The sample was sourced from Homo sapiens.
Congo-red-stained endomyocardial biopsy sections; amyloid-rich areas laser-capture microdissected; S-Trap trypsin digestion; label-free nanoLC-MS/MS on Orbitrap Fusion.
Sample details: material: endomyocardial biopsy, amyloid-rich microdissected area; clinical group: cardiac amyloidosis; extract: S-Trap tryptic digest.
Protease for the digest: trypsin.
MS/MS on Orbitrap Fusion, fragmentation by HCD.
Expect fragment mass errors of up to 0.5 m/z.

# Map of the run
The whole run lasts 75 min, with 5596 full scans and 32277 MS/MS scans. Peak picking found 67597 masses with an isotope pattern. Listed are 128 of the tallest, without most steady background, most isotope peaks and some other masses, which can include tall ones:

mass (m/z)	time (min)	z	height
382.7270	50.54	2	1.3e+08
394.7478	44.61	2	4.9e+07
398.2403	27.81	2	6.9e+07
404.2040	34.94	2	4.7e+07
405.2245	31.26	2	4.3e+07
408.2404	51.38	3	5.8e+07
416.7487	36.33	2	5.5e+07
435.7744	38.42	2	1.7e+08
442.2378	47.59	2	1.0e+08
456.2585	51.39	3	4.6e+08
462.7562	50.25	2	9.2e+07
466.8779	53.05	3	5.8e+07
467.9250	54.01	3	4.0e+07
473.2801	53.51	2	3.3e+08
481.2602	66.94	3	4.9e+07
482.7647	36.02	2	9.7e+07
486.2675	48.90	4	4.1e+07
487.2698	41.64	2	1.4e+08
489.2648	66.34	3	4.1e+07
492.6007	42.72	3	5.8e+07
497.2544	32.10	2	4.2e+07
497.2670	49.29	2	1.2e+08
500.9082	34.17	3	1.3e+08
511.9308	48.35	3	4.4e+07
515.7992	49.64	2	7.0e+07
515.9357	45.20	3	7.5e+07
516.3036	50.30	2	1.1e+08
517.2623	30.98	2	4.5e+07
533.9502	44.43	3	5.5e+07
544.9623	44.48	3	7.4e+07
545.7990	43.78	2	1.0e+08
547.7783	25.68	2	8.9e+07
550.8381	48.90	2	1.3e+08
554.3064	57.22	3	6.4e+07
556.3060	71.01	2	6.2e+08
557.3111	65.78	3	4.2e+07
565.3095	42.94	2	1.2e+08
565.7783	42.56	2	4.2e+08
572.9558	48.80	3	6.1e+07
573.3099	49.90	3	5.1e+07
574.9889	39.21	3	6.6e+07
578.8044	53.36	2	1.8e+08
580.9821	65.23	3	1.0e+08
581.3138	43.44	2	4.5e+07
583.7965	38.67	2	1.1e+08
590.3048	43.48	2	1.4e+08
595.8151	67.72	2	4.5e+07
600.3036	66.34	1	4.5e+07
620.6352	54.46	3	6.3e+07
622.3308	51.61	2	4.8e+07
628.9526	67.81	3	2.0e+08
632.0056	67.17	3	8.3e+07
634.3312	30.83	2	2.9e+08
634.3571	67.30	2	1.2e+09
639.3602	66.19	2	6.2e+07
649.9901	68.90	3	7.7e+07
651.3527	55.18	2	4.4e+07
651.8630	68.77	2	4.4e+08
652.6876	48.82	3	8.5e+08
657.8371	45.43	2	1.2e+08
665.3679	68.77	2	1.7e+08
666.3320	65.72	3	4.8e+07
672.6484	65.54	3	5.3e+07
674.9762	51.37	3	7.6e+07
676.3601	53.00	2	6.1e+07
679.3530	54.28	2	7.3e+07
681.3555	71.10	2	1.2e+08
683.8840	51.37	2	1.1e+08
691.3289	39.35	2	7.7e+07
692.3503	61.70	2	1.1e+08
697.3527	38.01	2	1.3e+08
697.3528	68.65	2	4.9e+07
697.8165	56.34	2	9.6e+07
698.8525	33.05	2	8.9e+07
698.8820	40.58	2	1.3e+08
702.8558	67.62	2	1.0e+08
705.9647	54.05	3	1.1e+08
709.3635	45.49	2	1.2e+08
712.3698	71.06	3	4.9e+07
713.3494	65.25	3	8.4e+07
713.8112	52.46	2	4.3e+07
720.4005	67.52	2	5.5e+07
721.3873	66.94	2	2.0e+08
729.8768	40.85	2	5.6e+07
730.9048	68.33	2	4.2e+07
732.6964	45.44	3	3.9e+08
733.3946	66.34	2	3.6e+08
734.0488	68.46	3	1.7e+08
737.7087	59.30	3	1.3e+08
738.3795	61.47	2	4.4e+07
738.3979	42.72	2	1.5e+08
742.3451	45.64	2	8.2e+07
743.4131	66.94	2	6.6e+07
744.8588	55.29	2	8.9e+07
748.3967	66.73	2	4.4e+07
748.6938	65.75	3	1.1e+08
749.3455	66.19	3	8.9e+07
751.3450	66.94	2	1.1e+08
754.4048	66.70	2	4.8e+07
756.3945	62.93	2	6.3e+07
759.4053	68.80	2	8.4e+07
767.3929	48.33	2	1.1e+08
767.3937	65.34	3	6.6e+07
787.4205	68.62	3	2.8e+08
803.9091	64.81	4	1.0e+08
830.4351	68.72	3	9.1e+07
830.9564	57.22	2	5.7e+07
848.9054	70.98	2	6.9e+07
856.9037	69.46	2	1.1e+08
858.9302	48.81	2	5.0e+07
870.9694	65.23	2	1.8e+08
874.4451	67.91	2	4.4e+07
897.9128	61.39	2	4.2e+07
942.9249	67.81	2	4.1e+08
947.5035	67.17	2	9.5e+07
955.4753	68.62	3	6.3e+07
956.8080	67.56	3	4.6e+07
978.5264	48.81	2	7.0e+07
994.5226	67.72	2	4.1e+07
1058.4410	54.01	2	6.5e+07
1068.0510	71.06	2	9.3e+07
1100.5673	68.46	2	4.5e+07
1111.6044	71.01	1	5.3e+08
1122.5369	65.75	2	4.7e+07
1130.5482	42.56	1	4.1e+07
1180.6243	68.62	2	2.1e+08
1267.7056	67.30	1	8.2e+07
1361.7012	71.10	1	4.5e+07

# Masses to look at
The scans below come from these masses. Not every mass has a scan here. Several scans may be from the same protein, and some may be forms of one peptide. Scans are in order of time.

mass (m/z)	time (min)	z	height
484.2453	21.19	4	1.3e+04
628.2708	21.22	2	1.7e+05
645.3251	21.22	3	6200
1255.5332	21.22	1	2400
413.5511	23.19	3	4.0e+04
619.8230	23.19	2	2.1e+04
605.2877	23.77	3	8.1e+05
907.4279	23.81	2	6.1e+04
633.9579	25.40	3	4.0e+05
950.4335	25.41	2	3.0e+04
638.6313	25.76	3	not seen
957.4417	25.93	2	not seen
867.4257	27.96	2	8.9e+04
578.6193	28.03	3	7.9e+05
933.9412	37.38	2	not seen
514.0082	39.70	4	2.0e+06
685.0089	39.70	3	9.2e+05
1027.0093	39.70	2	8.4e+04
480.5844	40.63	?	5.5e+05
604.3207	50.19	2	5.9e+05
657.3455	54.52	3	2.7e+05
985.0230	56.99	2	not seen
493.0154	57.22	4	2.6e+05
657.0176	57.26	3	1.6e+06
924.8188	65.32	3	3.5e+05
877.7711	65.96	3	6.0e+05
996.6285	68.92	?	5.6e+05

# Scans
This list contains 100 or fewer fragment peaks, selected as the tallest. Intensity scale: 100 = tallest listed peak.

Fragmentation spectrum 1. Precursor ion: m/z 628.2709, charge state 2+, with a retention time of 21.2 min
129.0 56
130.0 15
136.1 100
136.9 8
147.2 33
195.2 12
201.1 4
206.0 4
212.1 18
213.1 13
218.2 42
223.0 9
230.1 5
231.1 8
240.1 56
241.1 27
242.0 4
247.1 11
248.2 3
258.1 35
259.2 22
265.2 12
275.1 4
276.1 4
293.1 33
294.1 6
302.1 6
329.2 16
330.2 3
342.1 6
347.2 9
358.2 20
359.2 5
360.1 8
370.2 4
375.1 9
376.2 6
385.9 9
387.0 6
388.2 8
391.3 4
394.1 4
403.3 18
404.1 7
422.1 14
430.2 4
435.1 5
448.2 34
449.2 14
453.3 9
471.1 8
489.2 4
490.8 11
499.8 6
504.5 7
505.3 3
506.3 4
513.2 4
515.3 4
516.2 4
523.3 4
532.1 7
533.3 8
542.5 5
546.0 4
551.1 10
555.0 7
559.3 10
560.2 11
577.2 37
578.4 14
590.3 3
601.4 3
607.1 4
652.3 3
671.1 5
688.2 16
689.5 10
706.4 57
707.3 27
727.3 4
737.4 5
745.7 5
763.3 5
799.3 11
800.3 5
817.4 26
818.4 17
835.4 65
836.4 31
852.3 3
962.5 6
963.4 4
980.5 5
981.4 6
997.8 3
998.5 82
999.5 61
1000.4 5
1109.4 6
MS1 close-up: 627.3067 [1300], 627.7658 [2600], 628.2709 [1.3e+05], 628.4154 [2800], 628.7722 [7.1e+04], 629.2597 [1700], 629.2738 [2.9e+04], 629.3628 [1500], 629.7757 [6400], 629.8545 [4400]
Ions assigned: y1 (147.2); y2 (218.2); y3 (347.2); y4 (448.2); y5 (577.2); y6 (706.4); y7 (835.4); y8 (998.5); b2 (258.1); b9 (1109.4); y1-H2O (129.0); y3-H2O (329.2); y4-H2O (430.2); y5-H2O (559.3); y6-H2O (688.2); y7-H2O (817.4); y8-H2O (980.5); b2-H2O (240.1); b3-H2O (403.3); b4-H2O (532.1); b4-NH3 (533.3); a2 (230.1); immonium Y (136.1); y4 13C (449.2); y5 13C (578.4); y6 13C (707.3); y7 13C (836.4); y8 13C (999.5)
Peptide call: EQYEEETEAK (almost certain)
Source protein: Myosin-7 (MYH7, P12883) (or a close relative)

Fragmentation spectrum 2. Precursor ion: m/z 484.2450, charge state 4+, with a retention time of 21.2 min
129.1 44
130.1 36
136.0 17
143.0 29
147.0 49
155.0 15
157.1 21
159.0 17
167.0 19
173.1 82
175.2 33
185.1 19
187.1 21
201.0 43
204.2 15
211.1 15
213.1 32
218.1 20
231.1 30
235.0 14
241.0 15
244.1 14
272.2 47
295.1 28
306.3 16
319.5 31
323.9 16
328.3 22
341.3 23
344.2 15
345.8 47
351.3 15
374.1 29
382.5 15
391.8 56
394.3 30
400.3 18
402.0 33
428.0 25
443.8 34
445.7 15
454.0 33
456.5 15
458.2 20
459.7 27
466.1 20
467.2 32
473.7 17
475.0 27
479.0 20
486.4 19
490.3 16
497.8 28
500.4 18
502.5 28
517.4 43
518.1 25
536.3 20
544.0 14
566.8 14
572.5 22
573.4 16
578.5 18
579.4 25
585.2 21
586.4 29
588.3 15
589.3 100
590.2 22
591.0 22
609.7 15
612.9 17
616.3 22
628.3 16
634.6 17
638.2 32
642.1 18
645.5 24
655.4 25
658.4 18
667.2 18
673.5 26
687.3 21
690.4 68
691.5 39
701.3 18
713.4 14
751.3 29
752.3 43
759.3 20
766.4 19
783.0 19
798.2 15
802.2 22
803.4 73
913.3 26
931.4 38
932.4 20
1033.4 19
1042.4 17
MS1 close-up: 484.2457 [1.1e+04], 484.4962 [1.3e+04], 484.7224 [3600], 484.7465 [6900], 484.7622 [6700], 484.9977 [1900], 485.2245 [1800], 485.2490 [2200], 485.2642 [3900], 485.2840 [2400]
Ions assigned: y1 (147.0); y2 (218.1); y5 (589.3); y6 (690.4); y7 (803.4); y9 (1033.4); y9 2+ (517.4); y13 2+ (752.3); b2 (201.0); b12 2+ (673.5); y1-H2O (129.1); a2 (173.1); a6 (687.3); y5 13C (590.2); y6 13C (691.5)
Peptide call: AEETQRSVN(+0.98)DLTSQRAK (almost certain)
Source protein: Myosin-7 (MYH7, P12883)

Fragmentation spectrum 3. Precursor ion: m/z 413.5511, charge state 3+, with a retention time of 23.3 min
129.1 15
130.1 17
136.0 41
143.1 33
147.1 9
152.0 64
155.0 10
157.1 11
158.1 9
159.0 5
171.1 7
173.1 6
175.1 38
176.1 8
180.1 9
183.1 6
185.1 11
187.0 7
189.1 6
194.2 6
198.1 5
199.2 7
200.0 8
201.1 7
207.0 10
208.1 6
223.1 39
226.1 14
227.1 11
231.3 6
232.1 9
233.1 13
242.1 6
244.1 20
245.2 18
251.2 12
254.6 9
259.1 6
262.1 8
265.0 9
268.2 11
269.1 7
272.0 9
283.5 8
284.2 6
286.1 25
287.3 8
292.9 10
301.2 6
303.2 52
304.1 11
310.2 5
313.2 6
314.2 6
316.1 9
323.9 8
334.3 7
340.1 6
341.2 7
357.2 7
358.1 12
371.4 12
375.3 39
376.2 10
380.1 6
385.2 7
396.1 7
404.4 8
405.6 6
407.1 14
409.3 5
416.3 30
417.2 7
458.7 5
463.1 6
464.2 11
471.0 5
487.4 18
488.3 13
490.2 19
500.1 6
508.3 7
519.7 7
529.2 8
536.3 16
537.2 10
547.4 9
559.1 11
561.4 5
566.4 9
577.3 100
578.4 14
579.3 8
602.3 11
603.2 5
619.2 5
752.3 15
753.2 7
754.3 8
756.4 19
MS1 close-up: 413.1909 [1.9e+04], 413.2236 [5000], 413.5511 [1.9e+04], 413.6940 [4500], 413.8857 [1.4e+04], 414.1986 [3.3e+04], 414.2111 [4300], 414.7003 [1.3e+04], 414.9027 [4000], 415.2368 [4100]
Ions assigned: y1 (175.1); y2 (303.2); y2 2+ (152.0); y3 (416.3); y4 (487.4); y5 (602.3); b3 (407.1); b4 (536.3); b6 (752.3); y1-H2O (157.1); y2-NH3 (286.1); b2-H2O (226.1); b2 or y4 2+ (244.1); immonium Y (136.0); y3 13C (417.2); y5 13C (603.2); b6 13C (753.2)
Peptide call: TK(+14.02)YETDAIQR (highly likely)
Source protein: Myosin-7 (MYH7, P12883) (or a close relative)

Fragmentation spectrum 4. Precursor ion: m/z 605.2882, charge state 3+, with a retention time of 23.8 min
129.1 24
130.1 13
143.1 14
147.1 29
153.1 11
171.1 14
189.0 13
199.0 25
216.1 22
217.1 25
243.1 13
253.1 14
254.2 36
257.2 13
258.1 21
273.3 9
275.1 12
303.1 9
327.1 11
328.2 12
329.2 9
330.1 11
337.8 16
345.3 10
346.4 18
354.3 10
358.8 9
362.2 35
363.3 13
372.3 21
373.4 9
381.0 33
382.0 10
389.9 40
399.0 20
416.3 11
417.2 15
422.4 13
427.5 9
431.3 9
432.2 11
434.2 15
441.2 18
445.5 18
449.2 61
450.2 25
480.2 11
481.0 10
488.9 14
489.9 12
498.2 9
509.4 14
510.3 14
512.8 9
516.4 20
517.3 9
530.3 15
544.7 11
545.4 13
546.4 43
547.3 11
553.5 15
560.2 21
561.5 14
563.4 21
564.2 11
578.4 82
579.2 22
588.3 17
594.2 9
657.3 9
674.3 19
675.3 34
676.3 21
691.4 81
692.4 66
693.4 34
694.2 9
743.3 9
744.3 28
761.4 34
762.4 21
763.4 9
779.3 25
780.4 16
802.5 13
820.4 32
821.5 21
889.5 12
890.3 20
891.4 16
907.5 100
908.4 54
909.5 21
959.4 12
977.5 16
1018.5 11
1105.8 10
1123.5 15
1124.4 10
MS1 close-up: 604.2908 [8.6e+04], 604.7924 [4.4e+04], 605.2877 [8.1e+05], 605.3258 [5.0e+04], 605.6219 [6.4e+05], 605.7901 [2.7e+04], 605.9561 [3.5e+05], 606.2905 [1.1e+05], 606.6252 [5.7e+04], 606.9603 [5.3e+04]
Ions assigned: y1 (147.1); y2 (275.1); y3 (362.2); y4 (449.2); y5 (578.4); y6 (691.4); y7 (820.4); b3 (434.2); b4 (563.4); b6 (779.3); b9 (1123.5); y2-H2O (257.2); y4-NH3 (432.2); y5-H2O (560.2); b2-H2O (253.1); b2-NH3 (254.2); b3-NH3 (417.2); b5-NH3 (675.3); b6-H2O or b13-H2O 2+ (761.4); b7-H2O or y8-H2O (889.5); y8 or b7 (907.5); y4 13C (450.2); y5 13C (579.2); b6 13C (780.4); y7 13C (821.5); b9 13C (1124.4)
Peptide call: QK(+14.02)YEESQSELESSQK (highly likely)
Source protein: Myosin-7 (MYH7, P12883) (or a close relative)

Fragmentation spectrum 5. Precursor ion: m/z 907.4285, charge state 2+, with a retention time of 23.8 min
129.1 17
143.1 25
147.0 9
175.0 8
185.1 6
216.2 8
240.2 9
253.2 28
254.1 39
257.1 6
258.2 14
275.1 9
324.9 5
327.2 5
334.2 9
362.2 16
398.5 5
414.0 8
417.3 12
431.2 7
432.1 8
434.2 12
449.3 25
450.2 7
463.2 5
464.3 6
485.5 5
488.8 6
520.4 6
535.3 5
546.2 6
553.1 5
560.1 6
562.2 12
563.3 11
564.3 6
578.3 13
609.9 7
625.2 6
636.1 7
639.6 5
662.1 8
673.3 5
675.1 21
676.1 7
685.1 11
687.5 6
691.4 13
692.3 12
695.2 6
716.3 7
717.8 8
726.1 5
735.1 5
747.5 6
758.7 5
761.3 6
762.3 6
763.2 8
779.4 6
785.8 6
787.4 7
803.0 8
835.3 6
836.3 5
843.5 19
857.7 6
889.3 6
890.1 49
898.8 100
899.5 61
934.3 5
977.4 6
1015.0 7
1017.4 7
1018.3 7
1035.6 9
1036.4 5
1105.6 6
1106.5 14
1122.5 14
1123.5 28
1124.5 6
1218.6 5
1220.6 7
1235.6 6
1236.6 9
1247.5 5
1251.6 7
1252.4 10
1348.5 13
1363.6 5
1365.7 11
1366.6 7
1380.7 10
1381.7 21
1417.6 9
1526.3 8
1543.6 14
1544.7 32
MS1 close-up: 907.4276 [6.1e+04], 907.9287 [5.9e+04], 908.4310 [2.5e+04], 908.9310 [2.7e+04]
The same neutral mass as scan 4, at another charge and at about the same time. Shared peaks include scan 4's b6, b9, y1, y2, y3, y4, y5 and y6.
Ions assigned: y1 (147.0); y2 (275.1); y3 (362.2); y4 (449.3); y5 (578.3); y6 (691.4); y9 (1035.6); y10 (1122.5); y11 (1251.6); y12 (1380.7); y13 (1543.6); y14 2+ (843.5); b3 (434.2); b6 (779.4); b9 (1123.5); b10 (1236.6); b11 (1365.7); y1-H2O (129.1); y2-H2O (257.1); y2-NH3 (258.2); y4-H2O (431.2); y4-NH3 (432.1); y6-H2O (673.3); y12-NH3 (1363.6); b2-H2O (253.2); b2-NH3 (254.1); b3-NH3 (417.3); b4-NH3 (546.2); b6-H2O (761.3); b8-NH3 (977.4); b9-NH3 (1106.5); b10-H2O (1218.6); b11-NH3 (1348.5); a4 (535.3); b9 2+ or y10 2+ (562.2); precursor-H2O 2+ (898.8); y4 13C (450.2); y9 13C (1036.4); b9 13C (1124.5); b11 13C (1366.6)
Peptide call: QK(+14.02)YEESQSELESSQK (more likely than not)
Source protein: Myosin-7 (MYH7, P12883) (or a close relative), if the peptide is right

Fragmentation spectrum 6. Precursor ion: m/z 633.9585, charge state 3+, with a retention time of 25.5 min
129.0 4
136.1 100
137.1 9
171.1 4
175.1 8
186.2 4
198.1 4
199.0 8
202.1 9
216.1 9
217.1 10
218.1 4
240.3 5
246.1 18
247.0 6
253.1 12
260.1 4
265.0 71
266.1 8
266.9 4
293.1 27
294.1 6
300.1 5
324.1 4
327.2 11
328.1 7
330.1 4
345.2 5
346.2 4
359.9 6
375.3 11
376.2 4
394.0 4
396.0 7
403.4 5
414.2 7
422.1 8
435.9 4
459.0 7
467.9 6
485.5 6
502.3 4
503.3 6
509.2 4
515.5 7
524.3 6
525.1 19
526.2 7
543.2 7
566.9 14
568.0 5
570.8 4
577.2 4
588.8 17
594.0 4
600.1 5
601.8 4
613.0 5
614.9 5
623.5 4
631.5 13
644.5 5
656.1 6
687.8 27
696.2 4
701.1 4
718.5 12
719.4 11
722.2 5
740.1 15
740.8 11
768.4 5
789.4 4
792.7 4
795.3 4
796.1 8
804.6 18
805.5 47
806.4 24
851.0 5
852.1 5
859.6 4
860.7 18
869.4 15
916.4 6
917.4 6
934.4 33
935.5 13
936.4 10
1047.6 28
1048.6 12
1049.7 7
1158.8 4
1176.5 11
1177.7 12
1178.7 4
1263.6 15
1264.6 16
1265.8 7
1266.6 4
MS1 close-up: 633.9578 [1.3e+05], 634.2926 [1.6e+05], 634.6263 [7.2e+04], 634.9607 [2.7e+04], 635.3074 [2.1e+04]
Ions assigned: y1 (175.1); y2 (246.1); y3 (375.3); y4 (503.3); y5 (631.5); y6 (718.5); y7 (805.5); y8 (934.4); y8 2+ (467.9); y9 (1047.6); y9 2+ (524.3); y10 (1176.5); y10 2+ (588.8); y11 (1263.6); y13 2+ (740.1); y14 2+ (804.6); y15 2+ (869.4); b2 (293.1); b4 (509.2); a2 (265.0); b3 or y11 3+ (422.1); immonium Y (136.1); y7 13C (806.4); y8 13C (935.5); y9 13C (1048.6)
Peptide call: YEESQSELESSQKEAR (almost certain)
Source protein: Myosin-7 (MYH7, P12883) (or a close relative)

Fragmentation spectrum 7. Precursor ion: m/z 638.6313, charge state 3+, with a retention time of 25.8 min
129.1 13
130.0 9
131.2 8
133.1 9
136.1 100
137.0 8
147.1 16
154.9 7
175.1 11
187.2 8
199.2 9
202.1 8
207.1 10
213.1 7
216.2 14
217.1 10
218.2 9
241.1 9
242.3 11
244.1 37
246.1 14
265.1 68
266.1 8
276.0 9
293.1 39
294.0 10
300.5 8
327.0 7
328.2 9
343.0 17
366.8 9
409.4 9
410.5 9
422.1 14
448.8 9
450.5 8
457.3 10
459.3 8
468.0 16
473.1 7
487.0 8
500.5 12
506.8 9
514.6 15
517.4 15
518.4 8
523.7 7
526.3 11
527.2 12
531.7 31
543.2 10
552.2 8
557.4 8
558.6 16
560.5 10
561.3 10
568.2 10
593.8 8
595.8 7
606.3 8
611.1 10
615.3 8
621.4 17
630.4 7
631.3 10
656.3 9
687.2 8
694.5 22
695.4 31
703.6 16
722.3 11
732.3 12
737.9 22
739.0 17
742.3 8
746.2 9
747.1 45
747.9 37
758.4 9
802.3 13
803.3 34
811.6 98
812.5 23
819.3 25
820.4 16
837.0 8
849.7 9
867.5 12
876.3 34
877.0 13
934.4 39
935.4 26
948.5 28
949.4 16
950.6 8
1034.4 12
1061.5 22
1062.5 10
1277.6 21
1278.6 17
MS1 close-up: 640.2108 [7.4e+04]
Against scan 6, the neutral mass is about 14.02 Da heavier. The peaks in common include scan 6's b2, y1 and y2. Moved by the same mass: that scan's y4 to 517.4, y6 to 732.3, y7 to 819.3, y8 to 948.5, y9 to 1061.5.
Ions assigned: y1 (175.1); y2 (246.1); y4 (517.4); y6 (732.3); y6 2+ (366.8); y7 (819.3); y8 (948.5); y9 (1061.5); y9 2+ (531.7); y10 2+ (595.8); y11 (1277.6); y12 2+ (703.6); y13 2+ (747.1); y14 2+ (811.6); y15 2+ (876.3); b2 (293.1); b3 (422.1); y11-H2O 2+ (630.4); a2 (265.1); immonium Y (136.1); y7 13C (820.4); y8 13C (949.4); y9 13C (1062.5); y11 13C (1278.6)
Peptide call: YEESQSELESSQK(+14.02)EAR (more likely than not) / YEESQSELESSQKE(+14.02)AR (less likely)
The doubt is over which residue is modified.
Source protein: Myosin-7 (MYH7, P12883) (or a close relative)

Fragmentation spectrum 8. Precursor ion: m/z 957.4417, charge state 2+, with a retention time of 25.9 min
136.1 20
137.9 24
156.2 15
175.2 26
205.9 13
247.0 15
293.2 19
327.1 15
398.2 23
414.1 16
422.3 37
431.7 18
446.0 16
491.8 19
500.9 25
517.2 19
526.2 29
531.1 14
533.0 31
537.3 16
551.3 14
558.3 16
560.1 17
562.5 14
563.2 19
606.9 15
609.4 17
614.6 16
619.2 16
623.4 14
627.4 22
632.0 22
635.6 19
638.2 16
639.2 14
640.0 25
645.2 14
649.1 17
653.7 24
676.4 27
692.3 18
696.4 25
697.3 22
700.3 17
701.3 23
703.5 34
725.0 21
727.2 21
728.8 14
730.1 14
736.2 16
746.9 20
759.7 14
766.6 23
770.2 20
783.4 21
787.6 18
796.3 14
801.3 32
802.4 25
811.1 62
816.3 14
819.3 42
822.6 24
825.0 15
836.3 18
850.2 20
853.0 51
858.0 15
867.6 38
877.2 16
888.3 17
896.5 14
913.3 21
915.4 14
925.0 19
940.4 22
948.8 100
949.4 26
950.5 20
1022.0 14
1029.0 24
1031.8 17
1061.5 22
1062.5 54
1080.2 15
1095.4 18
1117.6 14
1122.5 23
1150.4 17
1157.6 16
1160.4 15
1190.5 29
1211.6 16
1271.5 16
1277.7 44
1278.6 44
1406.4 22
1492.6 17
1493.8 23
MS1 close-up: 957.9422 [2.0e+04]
Compared with scan 6, the neutral mass is about 14.02 Da heavier. Shared peaks include that scan's b2 and y1. Moved by the same mass: scan 6's y4 to 517.2, y5 to 645.2, y7 to 819.3, y9 to 1061.5, y10 to 1190.5.
Ions assigned: y1 (175.2); y4 (517.2); y5 (645.2); y7 (819.3); y9 (1061.5); y10 (1190.5); y11 (1277.7); y12 2+ (703.5); y13 (1492.6); y13 2+ (746.9); b2 (293.2); b3 (422.3); b9 (1095.4); y5-H2O (627.4); b5-H2O (619.2); b7-NH3 (836.3); a6 (696.4); precursor-H2O 2+ (948.8); y11 13C (1278.6)
Peptide call: YEESQSELESSQK(+14.02)EAR (more likely than not) / YEESQSELESSQKE(+14.02)AR (less likely)
The doubt is over which residue is modified.
Source protein: Myosin-7 (MYH7, P12883) (or a close relative)

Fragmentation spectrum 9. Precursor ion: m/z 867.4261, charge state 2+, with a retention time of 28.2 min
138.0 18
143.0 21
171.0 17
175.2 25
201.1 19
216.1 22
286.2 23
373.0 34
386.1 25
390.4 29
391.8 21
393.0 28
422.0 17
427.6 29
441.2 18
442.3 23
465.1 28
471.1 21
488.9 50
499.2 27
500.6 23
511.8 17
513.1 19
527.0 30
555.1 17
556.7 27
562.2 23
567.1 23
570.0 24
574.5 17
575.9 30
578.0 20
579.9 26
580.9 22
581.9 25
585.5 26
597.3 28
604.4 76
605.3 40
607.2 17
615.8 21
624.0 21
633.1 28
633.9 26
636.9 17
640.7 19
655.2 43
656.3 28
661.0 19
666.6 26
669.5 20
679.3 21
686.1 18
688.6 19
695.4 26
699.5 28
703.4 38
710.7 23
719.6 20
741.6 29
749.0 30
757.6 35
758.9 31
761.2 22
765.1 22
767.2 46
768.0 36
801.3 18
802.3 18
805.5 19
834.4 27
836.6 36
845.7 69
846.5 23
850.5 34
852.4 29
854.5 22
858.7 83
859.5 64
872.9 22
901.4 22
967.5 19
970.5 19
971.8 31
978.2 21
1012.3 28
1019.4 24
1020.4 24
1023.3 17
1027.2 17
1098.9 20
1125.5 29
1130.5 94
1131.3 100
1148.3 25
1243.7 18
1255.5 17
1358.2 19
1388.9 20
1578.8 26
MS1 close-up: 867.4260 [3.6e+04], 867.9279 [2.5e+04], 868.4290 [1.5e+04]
Ions assigned: y1 (175.2); y3 (390.4); y5 (604.4); y6 (719.6); y9 (1019.4); y13 2+ (767.2); b2 (201.1); b8 (901.4); b10 (1130.5); b11 (1243.7); y2-NH3 (286.2); precursor-H2O 2+ (858.7); y5 13C (605.3)
Peptide call: AEETQRSVNDLTSQR (almost certain)
Source protein: Myosin-7 (MYH7, P12883)

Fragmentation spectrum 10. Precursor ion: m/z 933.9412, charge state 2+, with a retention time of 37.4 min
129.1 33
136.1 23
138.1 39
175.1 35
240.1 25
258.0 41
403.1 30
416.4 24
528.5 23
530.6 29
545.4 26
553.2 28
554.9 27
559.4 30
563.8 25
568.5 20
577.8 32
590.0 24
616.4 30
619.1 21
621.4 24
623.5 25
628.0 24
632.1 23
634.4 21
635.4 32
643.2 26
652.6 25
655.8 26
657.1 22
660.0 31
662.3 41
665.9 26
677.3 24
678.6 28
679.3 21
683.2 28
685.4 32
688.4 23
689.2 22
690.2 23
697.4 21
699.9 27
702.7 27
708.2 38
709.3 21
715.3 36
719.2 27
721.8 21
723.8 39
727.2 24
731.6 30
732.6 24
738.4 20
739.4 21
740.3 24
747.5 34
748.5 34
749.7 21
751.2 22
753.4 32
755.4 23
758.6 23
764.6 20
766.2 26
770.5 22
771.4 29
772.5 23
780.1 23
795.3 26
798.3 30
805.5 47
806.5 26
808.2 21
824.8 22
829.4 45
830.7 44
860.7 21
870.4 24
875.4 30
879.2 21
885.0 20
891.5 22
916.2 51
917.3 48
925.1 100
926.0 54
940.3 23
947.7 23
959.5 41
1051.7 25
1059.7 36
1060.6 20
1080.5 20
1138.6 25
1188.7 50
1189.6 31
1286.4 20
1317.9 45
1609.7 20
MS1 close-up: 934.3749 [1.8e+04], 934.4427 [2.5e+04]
Relative to scan 1, this peptide measures about 611.34 Da heavier. The peaks in common include that scan's b2. Shifted by that mass: that scan's y1 to 758.6 (y6 here), y2 to 829.4 (y7 here), y4 to 1059.7 (y9 here), y5 to 1188.7 (y10 here), y6 to 1317.9 (y11 here).
Ions assigned: y1 (175.1); y3 (416.4); y4 (545.4); y5 (616.4); y6 (758.6); y7 (829.4); y9 (1059.7); y9 2+ (530.6); y10 (1188.7); y11 (1317.9); y12 2+ (723.8); y13 (1609.7); y13 2+ (805.5); b2 (258.0); b5 (679.3); b6 (808.2); b2-H2O (240.1); b3-H2O (403.1); precursor-H2O 2+ (925.1); immonium Y (136.1); y9 13C (1060.6); y10 13C (1189.6)
Peptide call: EQYEEETEAK(+14.02)AELQR (highly likely)
Source protein: Myosin-7 (MYH7, P12883) (or a close relative)

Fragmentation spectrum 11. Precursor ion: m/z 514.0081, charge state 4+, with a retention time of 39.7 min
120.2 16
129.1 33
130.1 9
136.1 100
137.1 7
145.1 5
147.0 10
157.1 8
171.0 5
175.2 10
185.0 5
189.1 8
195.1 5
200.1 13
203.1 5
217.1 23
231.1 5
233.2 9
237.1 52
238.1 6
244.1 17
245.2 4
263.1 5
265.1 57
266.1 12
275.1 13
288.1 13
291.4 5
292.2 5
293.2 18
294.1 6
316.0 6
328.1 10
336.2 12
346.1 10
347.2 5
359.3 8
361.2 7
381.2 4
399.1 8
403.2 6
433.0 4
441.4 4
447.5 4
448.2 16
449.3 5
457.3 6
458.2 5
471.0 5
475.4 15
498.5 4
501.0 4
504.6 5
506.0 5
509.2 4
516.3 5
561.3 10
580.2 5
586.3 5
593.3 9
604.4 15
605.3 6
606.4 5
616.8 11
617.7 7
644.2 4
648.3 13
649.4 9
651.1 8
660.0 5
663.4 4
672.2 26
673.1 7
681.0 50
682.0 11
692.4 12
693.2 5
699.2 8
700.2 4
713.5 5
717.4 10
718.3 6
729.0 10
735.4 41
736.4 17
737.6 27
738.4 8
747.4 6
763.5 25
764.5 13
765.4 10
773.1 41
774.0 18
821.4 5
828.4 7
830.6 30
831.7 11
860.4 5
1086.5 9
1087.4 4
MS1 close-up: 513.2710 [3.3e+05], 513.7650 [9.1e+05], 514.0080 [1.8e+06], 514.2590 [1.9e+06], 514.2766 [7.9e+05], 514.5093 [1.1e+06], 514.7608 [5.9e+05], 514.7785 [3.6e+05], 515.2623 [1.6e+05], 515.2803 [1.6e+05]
Ions assigned: y1 (147.0); y3 (346.1); y4 (475.4); y5 (604.4); y6 (717.4); y10 2+ (616.8); y11 2+ (681.0); y12 2+ (737.6); y13 2+ (773.1); y14 2+ (830.6); b2 (293.2); b4 (509.2); b5 (580.2); b7 (821.4); y1-H2O (129.1); y4-H2O (457.3); a2 (265.1); y2 or b2-H2O (275.1); immonium Y (136.1); y5 13C (605.3); y6 13C (718.3)
Peptide call: YETDAIQRTEELEEAKK (almost certain)
Source protein: Myosin-7 (MYH7, P12883) (or a close relative)

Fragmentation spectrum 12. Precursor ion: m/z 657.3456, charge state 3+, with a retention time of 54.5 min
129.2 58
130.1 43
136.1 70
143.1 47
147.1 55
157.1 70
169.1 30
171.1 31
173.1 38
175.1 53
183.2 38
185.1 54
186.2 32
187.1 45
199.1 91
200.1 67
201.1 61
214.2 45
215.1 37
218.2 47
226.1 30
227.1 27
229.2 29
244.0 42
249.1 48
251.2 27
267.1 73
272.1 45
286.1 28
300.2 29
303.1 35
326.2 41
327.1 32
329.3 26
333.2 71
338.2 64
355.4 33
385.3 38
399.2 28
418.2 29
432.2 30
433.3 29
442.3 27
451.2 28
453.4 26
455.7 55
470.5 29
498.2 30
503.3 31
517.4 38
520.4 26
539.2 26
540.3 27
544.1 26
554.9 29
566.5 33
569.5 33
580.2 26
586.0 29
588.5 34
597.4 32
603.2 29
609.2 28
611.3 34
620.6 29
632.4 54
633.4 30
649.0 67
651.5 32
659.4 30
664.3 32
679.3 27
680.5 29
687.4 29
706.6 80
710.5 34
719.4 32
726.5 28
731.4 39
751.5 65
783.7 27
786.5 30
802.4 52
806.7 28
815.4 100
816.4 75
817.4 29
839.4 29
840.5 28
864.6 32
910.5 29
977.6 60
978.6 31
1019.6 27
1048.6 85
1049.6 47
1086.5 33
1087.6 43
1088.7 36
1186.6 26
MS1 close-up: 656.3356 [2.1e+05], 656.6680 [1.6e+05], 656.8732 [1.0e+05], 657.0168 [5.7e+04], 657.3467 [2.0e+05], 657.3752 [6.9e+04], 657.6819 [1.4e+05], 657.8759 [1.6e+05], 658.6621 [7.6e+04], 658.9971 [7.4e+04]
Ions assigned: y1 (147.1); y2 (218.2); y3 (333.2); y4 (432.2); y5 (503.3); y6 (632.4); y7 (731.4); y8 (802.4); y11 2+ (566.5); y14 2+ (751.5); b2 (185.1); b6 (710.5); b7 (839.4); b8 (910.5); b9 2+ (520.4); b11 2+ (620.6); b4-H2O (451.2); a2 (157.1); precursor-H2O 3+ (651.5)
Peptide call: LAQRLQEAEEAVEAVN(+0.98)AK (almost certain)
Source protein: Myosin-7 (MYH7, P12883)

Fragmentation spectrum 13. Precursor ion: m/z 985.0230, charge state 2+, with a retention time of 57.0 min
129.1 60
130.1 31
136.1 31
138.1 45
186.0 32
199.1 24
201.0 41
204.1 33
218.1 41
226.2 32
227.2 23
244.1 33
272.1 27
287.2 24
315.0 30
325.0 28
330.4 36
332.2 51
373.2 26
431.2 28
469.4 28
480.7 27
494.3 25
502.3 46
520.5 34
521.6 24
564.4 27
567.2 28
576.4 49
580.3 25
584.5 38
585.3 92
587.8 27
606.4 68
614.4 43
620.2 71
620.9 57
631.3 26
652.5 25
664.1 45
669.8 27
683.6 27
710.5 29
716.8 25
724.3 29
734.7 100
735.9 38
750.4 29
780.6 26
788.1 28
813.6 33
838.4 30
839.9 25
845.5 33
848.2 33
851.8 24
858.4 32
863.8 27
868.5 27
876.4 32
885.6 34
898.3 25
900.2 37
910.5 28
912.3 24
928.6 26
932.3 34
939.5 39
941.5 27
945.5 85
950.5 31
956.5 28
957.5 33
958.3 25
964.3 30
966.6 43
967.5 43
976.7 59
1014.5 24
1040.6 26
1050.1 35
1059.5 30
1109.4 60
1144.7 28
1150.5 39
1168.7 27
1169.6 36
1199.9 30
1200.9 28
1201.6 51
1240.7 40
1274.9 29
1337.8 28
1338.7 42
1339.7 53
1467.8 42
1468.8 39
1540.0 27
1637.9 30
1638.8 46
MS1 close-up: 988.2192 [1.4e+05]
Against scan 12, the neutral mass is about 0.98 Da lighter. Shared peaks include that scan's b6, b8 and y2.
Ions assigned: y2 (218.1); y3 (332.2); y4 (431.2); y5 (502.3); y6 (631.3); y10 (1059.5); y17 2+ (928.6); b4 (469.4); b6 (710.5); b8 (910.5); b10 (1168.7); b12 (1338.7); b13 (1467.8); b15 (1637.9); y1-H2O (129.1); b5-H2O (564.4); b10-H2O (1150.5); b13 13C (1468.8)
Peptide call: LAQRLQEAEEAVEAVNAK (almost certain)
Source protein: Myosin-7 (MYH7, P12883)

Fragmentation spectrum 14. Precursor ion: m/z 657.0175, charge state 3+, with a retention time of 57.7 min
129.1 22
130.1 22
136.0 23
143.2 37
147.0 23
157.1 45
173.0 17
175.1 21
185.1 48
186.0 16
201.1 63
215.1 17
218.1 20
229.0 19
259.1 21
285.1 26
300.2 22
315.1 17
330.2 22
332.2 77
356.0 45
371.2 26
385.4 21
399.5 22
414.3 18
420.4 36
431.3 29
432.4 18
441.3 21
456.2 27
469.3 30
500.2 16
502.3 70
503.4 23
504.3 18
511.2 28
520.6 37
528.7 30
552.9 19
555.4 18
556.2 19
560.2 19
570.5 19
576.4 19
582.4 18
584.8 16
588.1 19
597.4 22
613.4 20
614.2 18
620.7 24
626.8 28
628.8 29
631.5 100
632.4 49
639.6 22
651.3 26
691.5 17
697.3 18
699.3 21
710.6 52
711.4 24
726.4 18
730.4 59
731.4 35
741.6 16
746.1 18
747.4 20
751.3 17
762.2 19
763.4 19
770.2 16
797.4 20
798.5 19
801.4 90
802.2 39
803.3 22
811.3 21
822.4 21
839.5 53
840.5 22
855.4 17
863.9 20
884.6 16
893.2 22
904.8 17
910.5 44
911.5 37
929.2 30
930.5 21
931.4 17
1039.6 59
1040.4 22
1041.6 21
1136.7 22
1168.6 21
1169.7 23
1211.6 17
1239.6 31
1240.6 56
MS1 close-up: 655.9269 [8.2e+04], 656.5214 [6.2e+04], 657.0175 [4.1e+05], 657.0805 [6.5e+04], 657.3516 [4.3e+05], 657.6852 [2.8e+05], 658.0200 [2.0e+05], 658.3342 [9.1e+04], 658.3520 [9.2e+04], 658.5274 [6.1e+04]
Same neutral mass as scan 13, in a different charge state. Recurring here: that scan's b6, b8, b10, y2, y3, y4, y5 and y6.
Ions assigned: y1 (147.0); y2 (218.1); y3 (332.2); y4 (431.3); y5 (502.3); y6 (631.5); y7 (730.4); y8 (801.4); y9 (930.5); y16 2+ (893.2); b2 (185.1); b4 (469.3); b5 (582.4); b6 (710.6); b6 2+ (356.0); b7 (839.5); b7 2+ (420.4); b8 (910.5); b9 (1039.6); b9 2+ (520.6); b10 (1168.6); b10 2+ (584.8); b11 (1239.6); y1-H2O (129.1); y2-NH3 (201.1); y4-NH3 (414.3); b7-NH3 (822.4); a2 (157.1); a4 (441.3); precursor-H2O 3+ (651.3); y5 13C (503.4); y6 13C (632.4); b6 13C (711.4); y7 13C (731.4); b7 13C (840.5); b9 13C (1040.4)
Peptide call: LAQRLQEAEEAVEAVNAK (almost certain)
Source protein: Myosin-7 (MYH7, P12883)

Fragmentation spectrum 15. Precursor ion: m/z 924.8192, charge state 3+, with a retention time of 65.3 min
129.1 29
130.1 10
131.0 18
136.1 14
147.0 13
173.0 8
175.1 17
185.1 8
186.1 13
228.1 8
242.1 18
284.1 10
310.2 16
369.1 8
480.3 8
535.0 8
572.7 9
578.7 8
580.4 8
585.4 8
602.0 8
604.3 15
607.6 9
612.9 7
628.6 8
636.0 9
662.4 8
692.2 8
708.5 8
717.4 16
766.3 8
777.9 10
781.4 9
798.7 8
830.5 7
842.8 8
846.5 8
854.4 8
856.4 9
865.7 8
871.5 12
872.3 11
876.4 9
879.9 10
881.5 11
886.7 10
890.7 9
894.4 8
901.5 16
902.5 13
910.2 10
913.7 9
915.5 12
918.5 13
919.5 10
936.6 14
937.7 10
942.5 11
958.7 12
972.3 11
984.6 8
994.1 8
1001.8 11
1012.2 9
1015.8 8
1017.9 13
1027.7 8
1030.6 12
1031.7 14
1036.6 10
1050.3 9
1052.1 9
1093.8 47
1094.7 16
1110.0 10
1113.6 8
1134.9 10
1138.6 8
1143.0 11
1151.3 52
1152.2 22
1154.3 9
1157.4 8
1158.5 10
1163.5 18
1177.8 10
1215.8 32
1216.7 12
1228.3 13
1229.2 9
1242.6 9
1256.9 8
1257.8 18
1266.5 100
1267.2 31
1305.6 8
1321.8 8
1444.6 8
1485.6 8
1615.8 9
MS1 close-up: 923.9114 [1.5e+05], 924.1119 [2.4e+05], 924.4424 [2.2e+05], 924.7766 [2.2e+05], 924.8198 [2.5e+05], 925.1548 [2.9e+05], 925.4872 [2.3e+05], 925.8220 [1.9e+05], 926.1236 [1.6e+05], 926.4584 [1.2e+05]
Ions assigned: y1 (175.1); y5 (604.3); y6 (717.4); y7 (830.5); y8 (901.5); y9 (1030.6); y19 2+ (1093.8); y20 2+ (1151.3); y21 2+ (1215.8); y22 2+ (1266.5); b2 (242.1); b13 (1485.6); b16 2+ (936.6); b17 2+ (972.3)
Peptide call: LQTEN(+0.98)GELSRQLDEKEALISQLTR (almost certain)
Source protein: Myosin-7 (MYH7, P12883)

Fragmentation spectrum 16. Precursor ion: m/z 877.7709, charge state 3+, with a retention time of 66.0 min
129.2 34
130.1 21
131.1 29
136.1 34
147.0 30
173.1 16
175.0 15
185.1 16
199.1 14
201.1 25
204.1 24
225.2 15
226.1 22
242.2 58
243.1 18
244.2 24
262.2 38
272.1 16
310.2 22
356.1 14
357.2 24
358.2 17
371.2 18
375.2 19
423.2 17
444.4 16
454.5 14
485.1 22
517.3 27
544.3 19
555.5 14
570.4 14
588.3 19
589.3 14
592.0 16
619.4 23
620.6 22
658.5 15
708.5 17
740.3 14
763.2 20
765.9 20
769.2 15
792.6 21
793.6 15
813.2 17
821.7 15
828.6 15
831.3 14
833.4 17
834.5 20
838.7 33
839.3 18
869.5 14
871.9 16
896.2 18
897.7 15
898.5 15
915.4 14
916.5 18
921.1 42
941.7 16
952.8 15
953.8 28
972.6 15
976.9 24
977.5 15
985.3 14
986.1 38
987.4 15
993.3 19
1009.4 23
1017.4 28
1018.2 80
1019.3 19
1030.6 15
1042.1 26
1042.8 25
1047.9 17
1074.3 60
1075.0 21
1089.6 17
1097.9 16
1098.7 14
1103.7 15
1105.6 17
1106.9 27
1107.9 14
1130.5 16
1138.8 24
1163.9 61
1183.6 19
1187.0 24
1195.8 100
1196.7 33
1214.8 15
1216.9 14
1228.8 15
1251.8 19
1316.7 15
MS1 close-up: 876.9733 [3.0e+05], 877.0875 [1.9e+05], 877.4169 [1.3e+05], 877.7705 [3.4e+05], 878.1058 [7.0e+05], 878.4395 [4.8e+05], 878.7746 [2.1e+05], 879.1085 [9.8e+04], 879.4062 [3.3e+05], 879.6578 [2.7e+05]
Ions assigned: y1 (147.0); y2 (262.2); y3 (375.2); y5 (517.3); y6 (588.3); y13 2+ (658.5); y16 2+ (838.7); y19 2+ (1017.4); y20 2+ (1074.3); y21 2+ (1138.8); y22 2+ (1195.8); b2 (242.2); b3 (356.1); b4 (485.1); b11 (1316.7); b12 2+ (708.5); y1-H2O (129.2); y2-H2O (244.2); b10-H2O (1183.6); precursor-H2O 3+ (871.9)
Peptide call: LQNEIEDLM(+15.99)VDVERSNAAAAALDK (almost certain)
Source protein: Myosin-7 (MYH7, P12883) (or a close relative)

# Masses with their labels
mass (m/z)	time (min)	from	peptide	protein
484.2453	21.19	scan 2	AEETQRSVN(+0.98)DLTSQRAK	MYH7
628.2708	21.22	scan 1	EQYEEETEAK	MYH7 (or a close relative)
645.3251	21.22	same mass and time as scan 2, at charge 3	AEETQRSVN(+0.98)DLTSQRAK	MYH7
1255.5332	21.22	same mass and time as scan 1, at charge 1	EQYEEETEAK	MYH7 (or a close relative)
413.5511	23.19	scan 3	TK(+14.02)YETDAIQR	MYH7 (or a close relative)
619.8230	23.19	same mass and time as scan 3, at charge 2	TK(+14.02)YETDAIQR	MYH7 (or a close relative)
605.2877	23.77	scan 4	QK(+14.02)YEESQSELESSQK	MYH7 (or a close relative)
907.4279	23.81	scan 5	QK(+14.02)YEESQSELESSQK (uncertain)	MYH7 (or a close relative), if the peptide is right
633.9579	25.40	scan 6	YEESQSELESSQKEAR	MYH7 (or a close relative)
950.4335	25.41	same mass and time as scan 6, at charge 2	YEESQSELESSQKEAR	MYH7 (or a close relative)
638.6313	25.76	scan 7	YEESQSELESSQK(+14.02)EAR (site uncertain)	MYH7 (or a close relative)
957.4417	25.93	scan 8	YEESQSELESSQK(+14.02)EAR (site uncertain)	MYH7 (or a close relative)
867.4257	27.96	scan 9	AEETQRSVNDLTSQR	MYH7
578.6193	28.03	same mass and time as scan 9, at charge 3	AEETQRSVNDLTSQR	MYH7
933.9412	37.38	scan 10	EQYEEETEAK(+14.02)AELQR	MYH7 (or a close relative)
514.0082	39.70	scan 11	YETDAIQRTEELEEAKK	MYH7 (or a close relative)
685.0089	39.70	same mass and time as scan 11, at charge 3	YETDAIQRTEELEEAKK	MYH7 (or a close relative)
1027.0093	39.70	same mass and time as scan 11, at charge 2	YETDAIQRTEELEEAKK	MYH7 (or a close relative)
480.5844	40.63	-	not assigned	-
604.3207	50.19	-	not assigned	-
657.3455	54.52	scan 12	LAQRLQEAEEAVEAVN(+0.98)AK	MYH7
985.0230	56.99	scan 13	LAQRLQEAEEAVEAVNAK	MYH7
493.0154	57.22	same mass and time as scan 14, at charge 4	LAQRLQEAEEAVEAVNAK	MYH7
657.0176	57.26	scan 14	LAQRLQEAEEAVEAVNAK	MYH7
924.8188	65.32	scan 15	LQTEN(+0.98)GELSRQLDEKEALISQLTR	MYH7
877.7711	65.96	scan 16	LQNEIEDLM(+15.99)VDVERSNAAAAALDK	MYH7 (or a close relative)
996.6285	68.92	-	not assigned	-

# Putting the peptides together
- Scans 1, 2, 3, 4, 6, 7, 8, 9, 10, 11, 12, 13, 14, 15 and 16: 11 peptides of Myosin-7 (MYH7, P12883). These scans cover residues 1263-1303, 1345-1359, 1373-1391, 1393-1410, 1421-1444 and 1458-1475 of its 1935 residues. 7 of the peptides could also come from a close relative. Scan 5 may belong here too.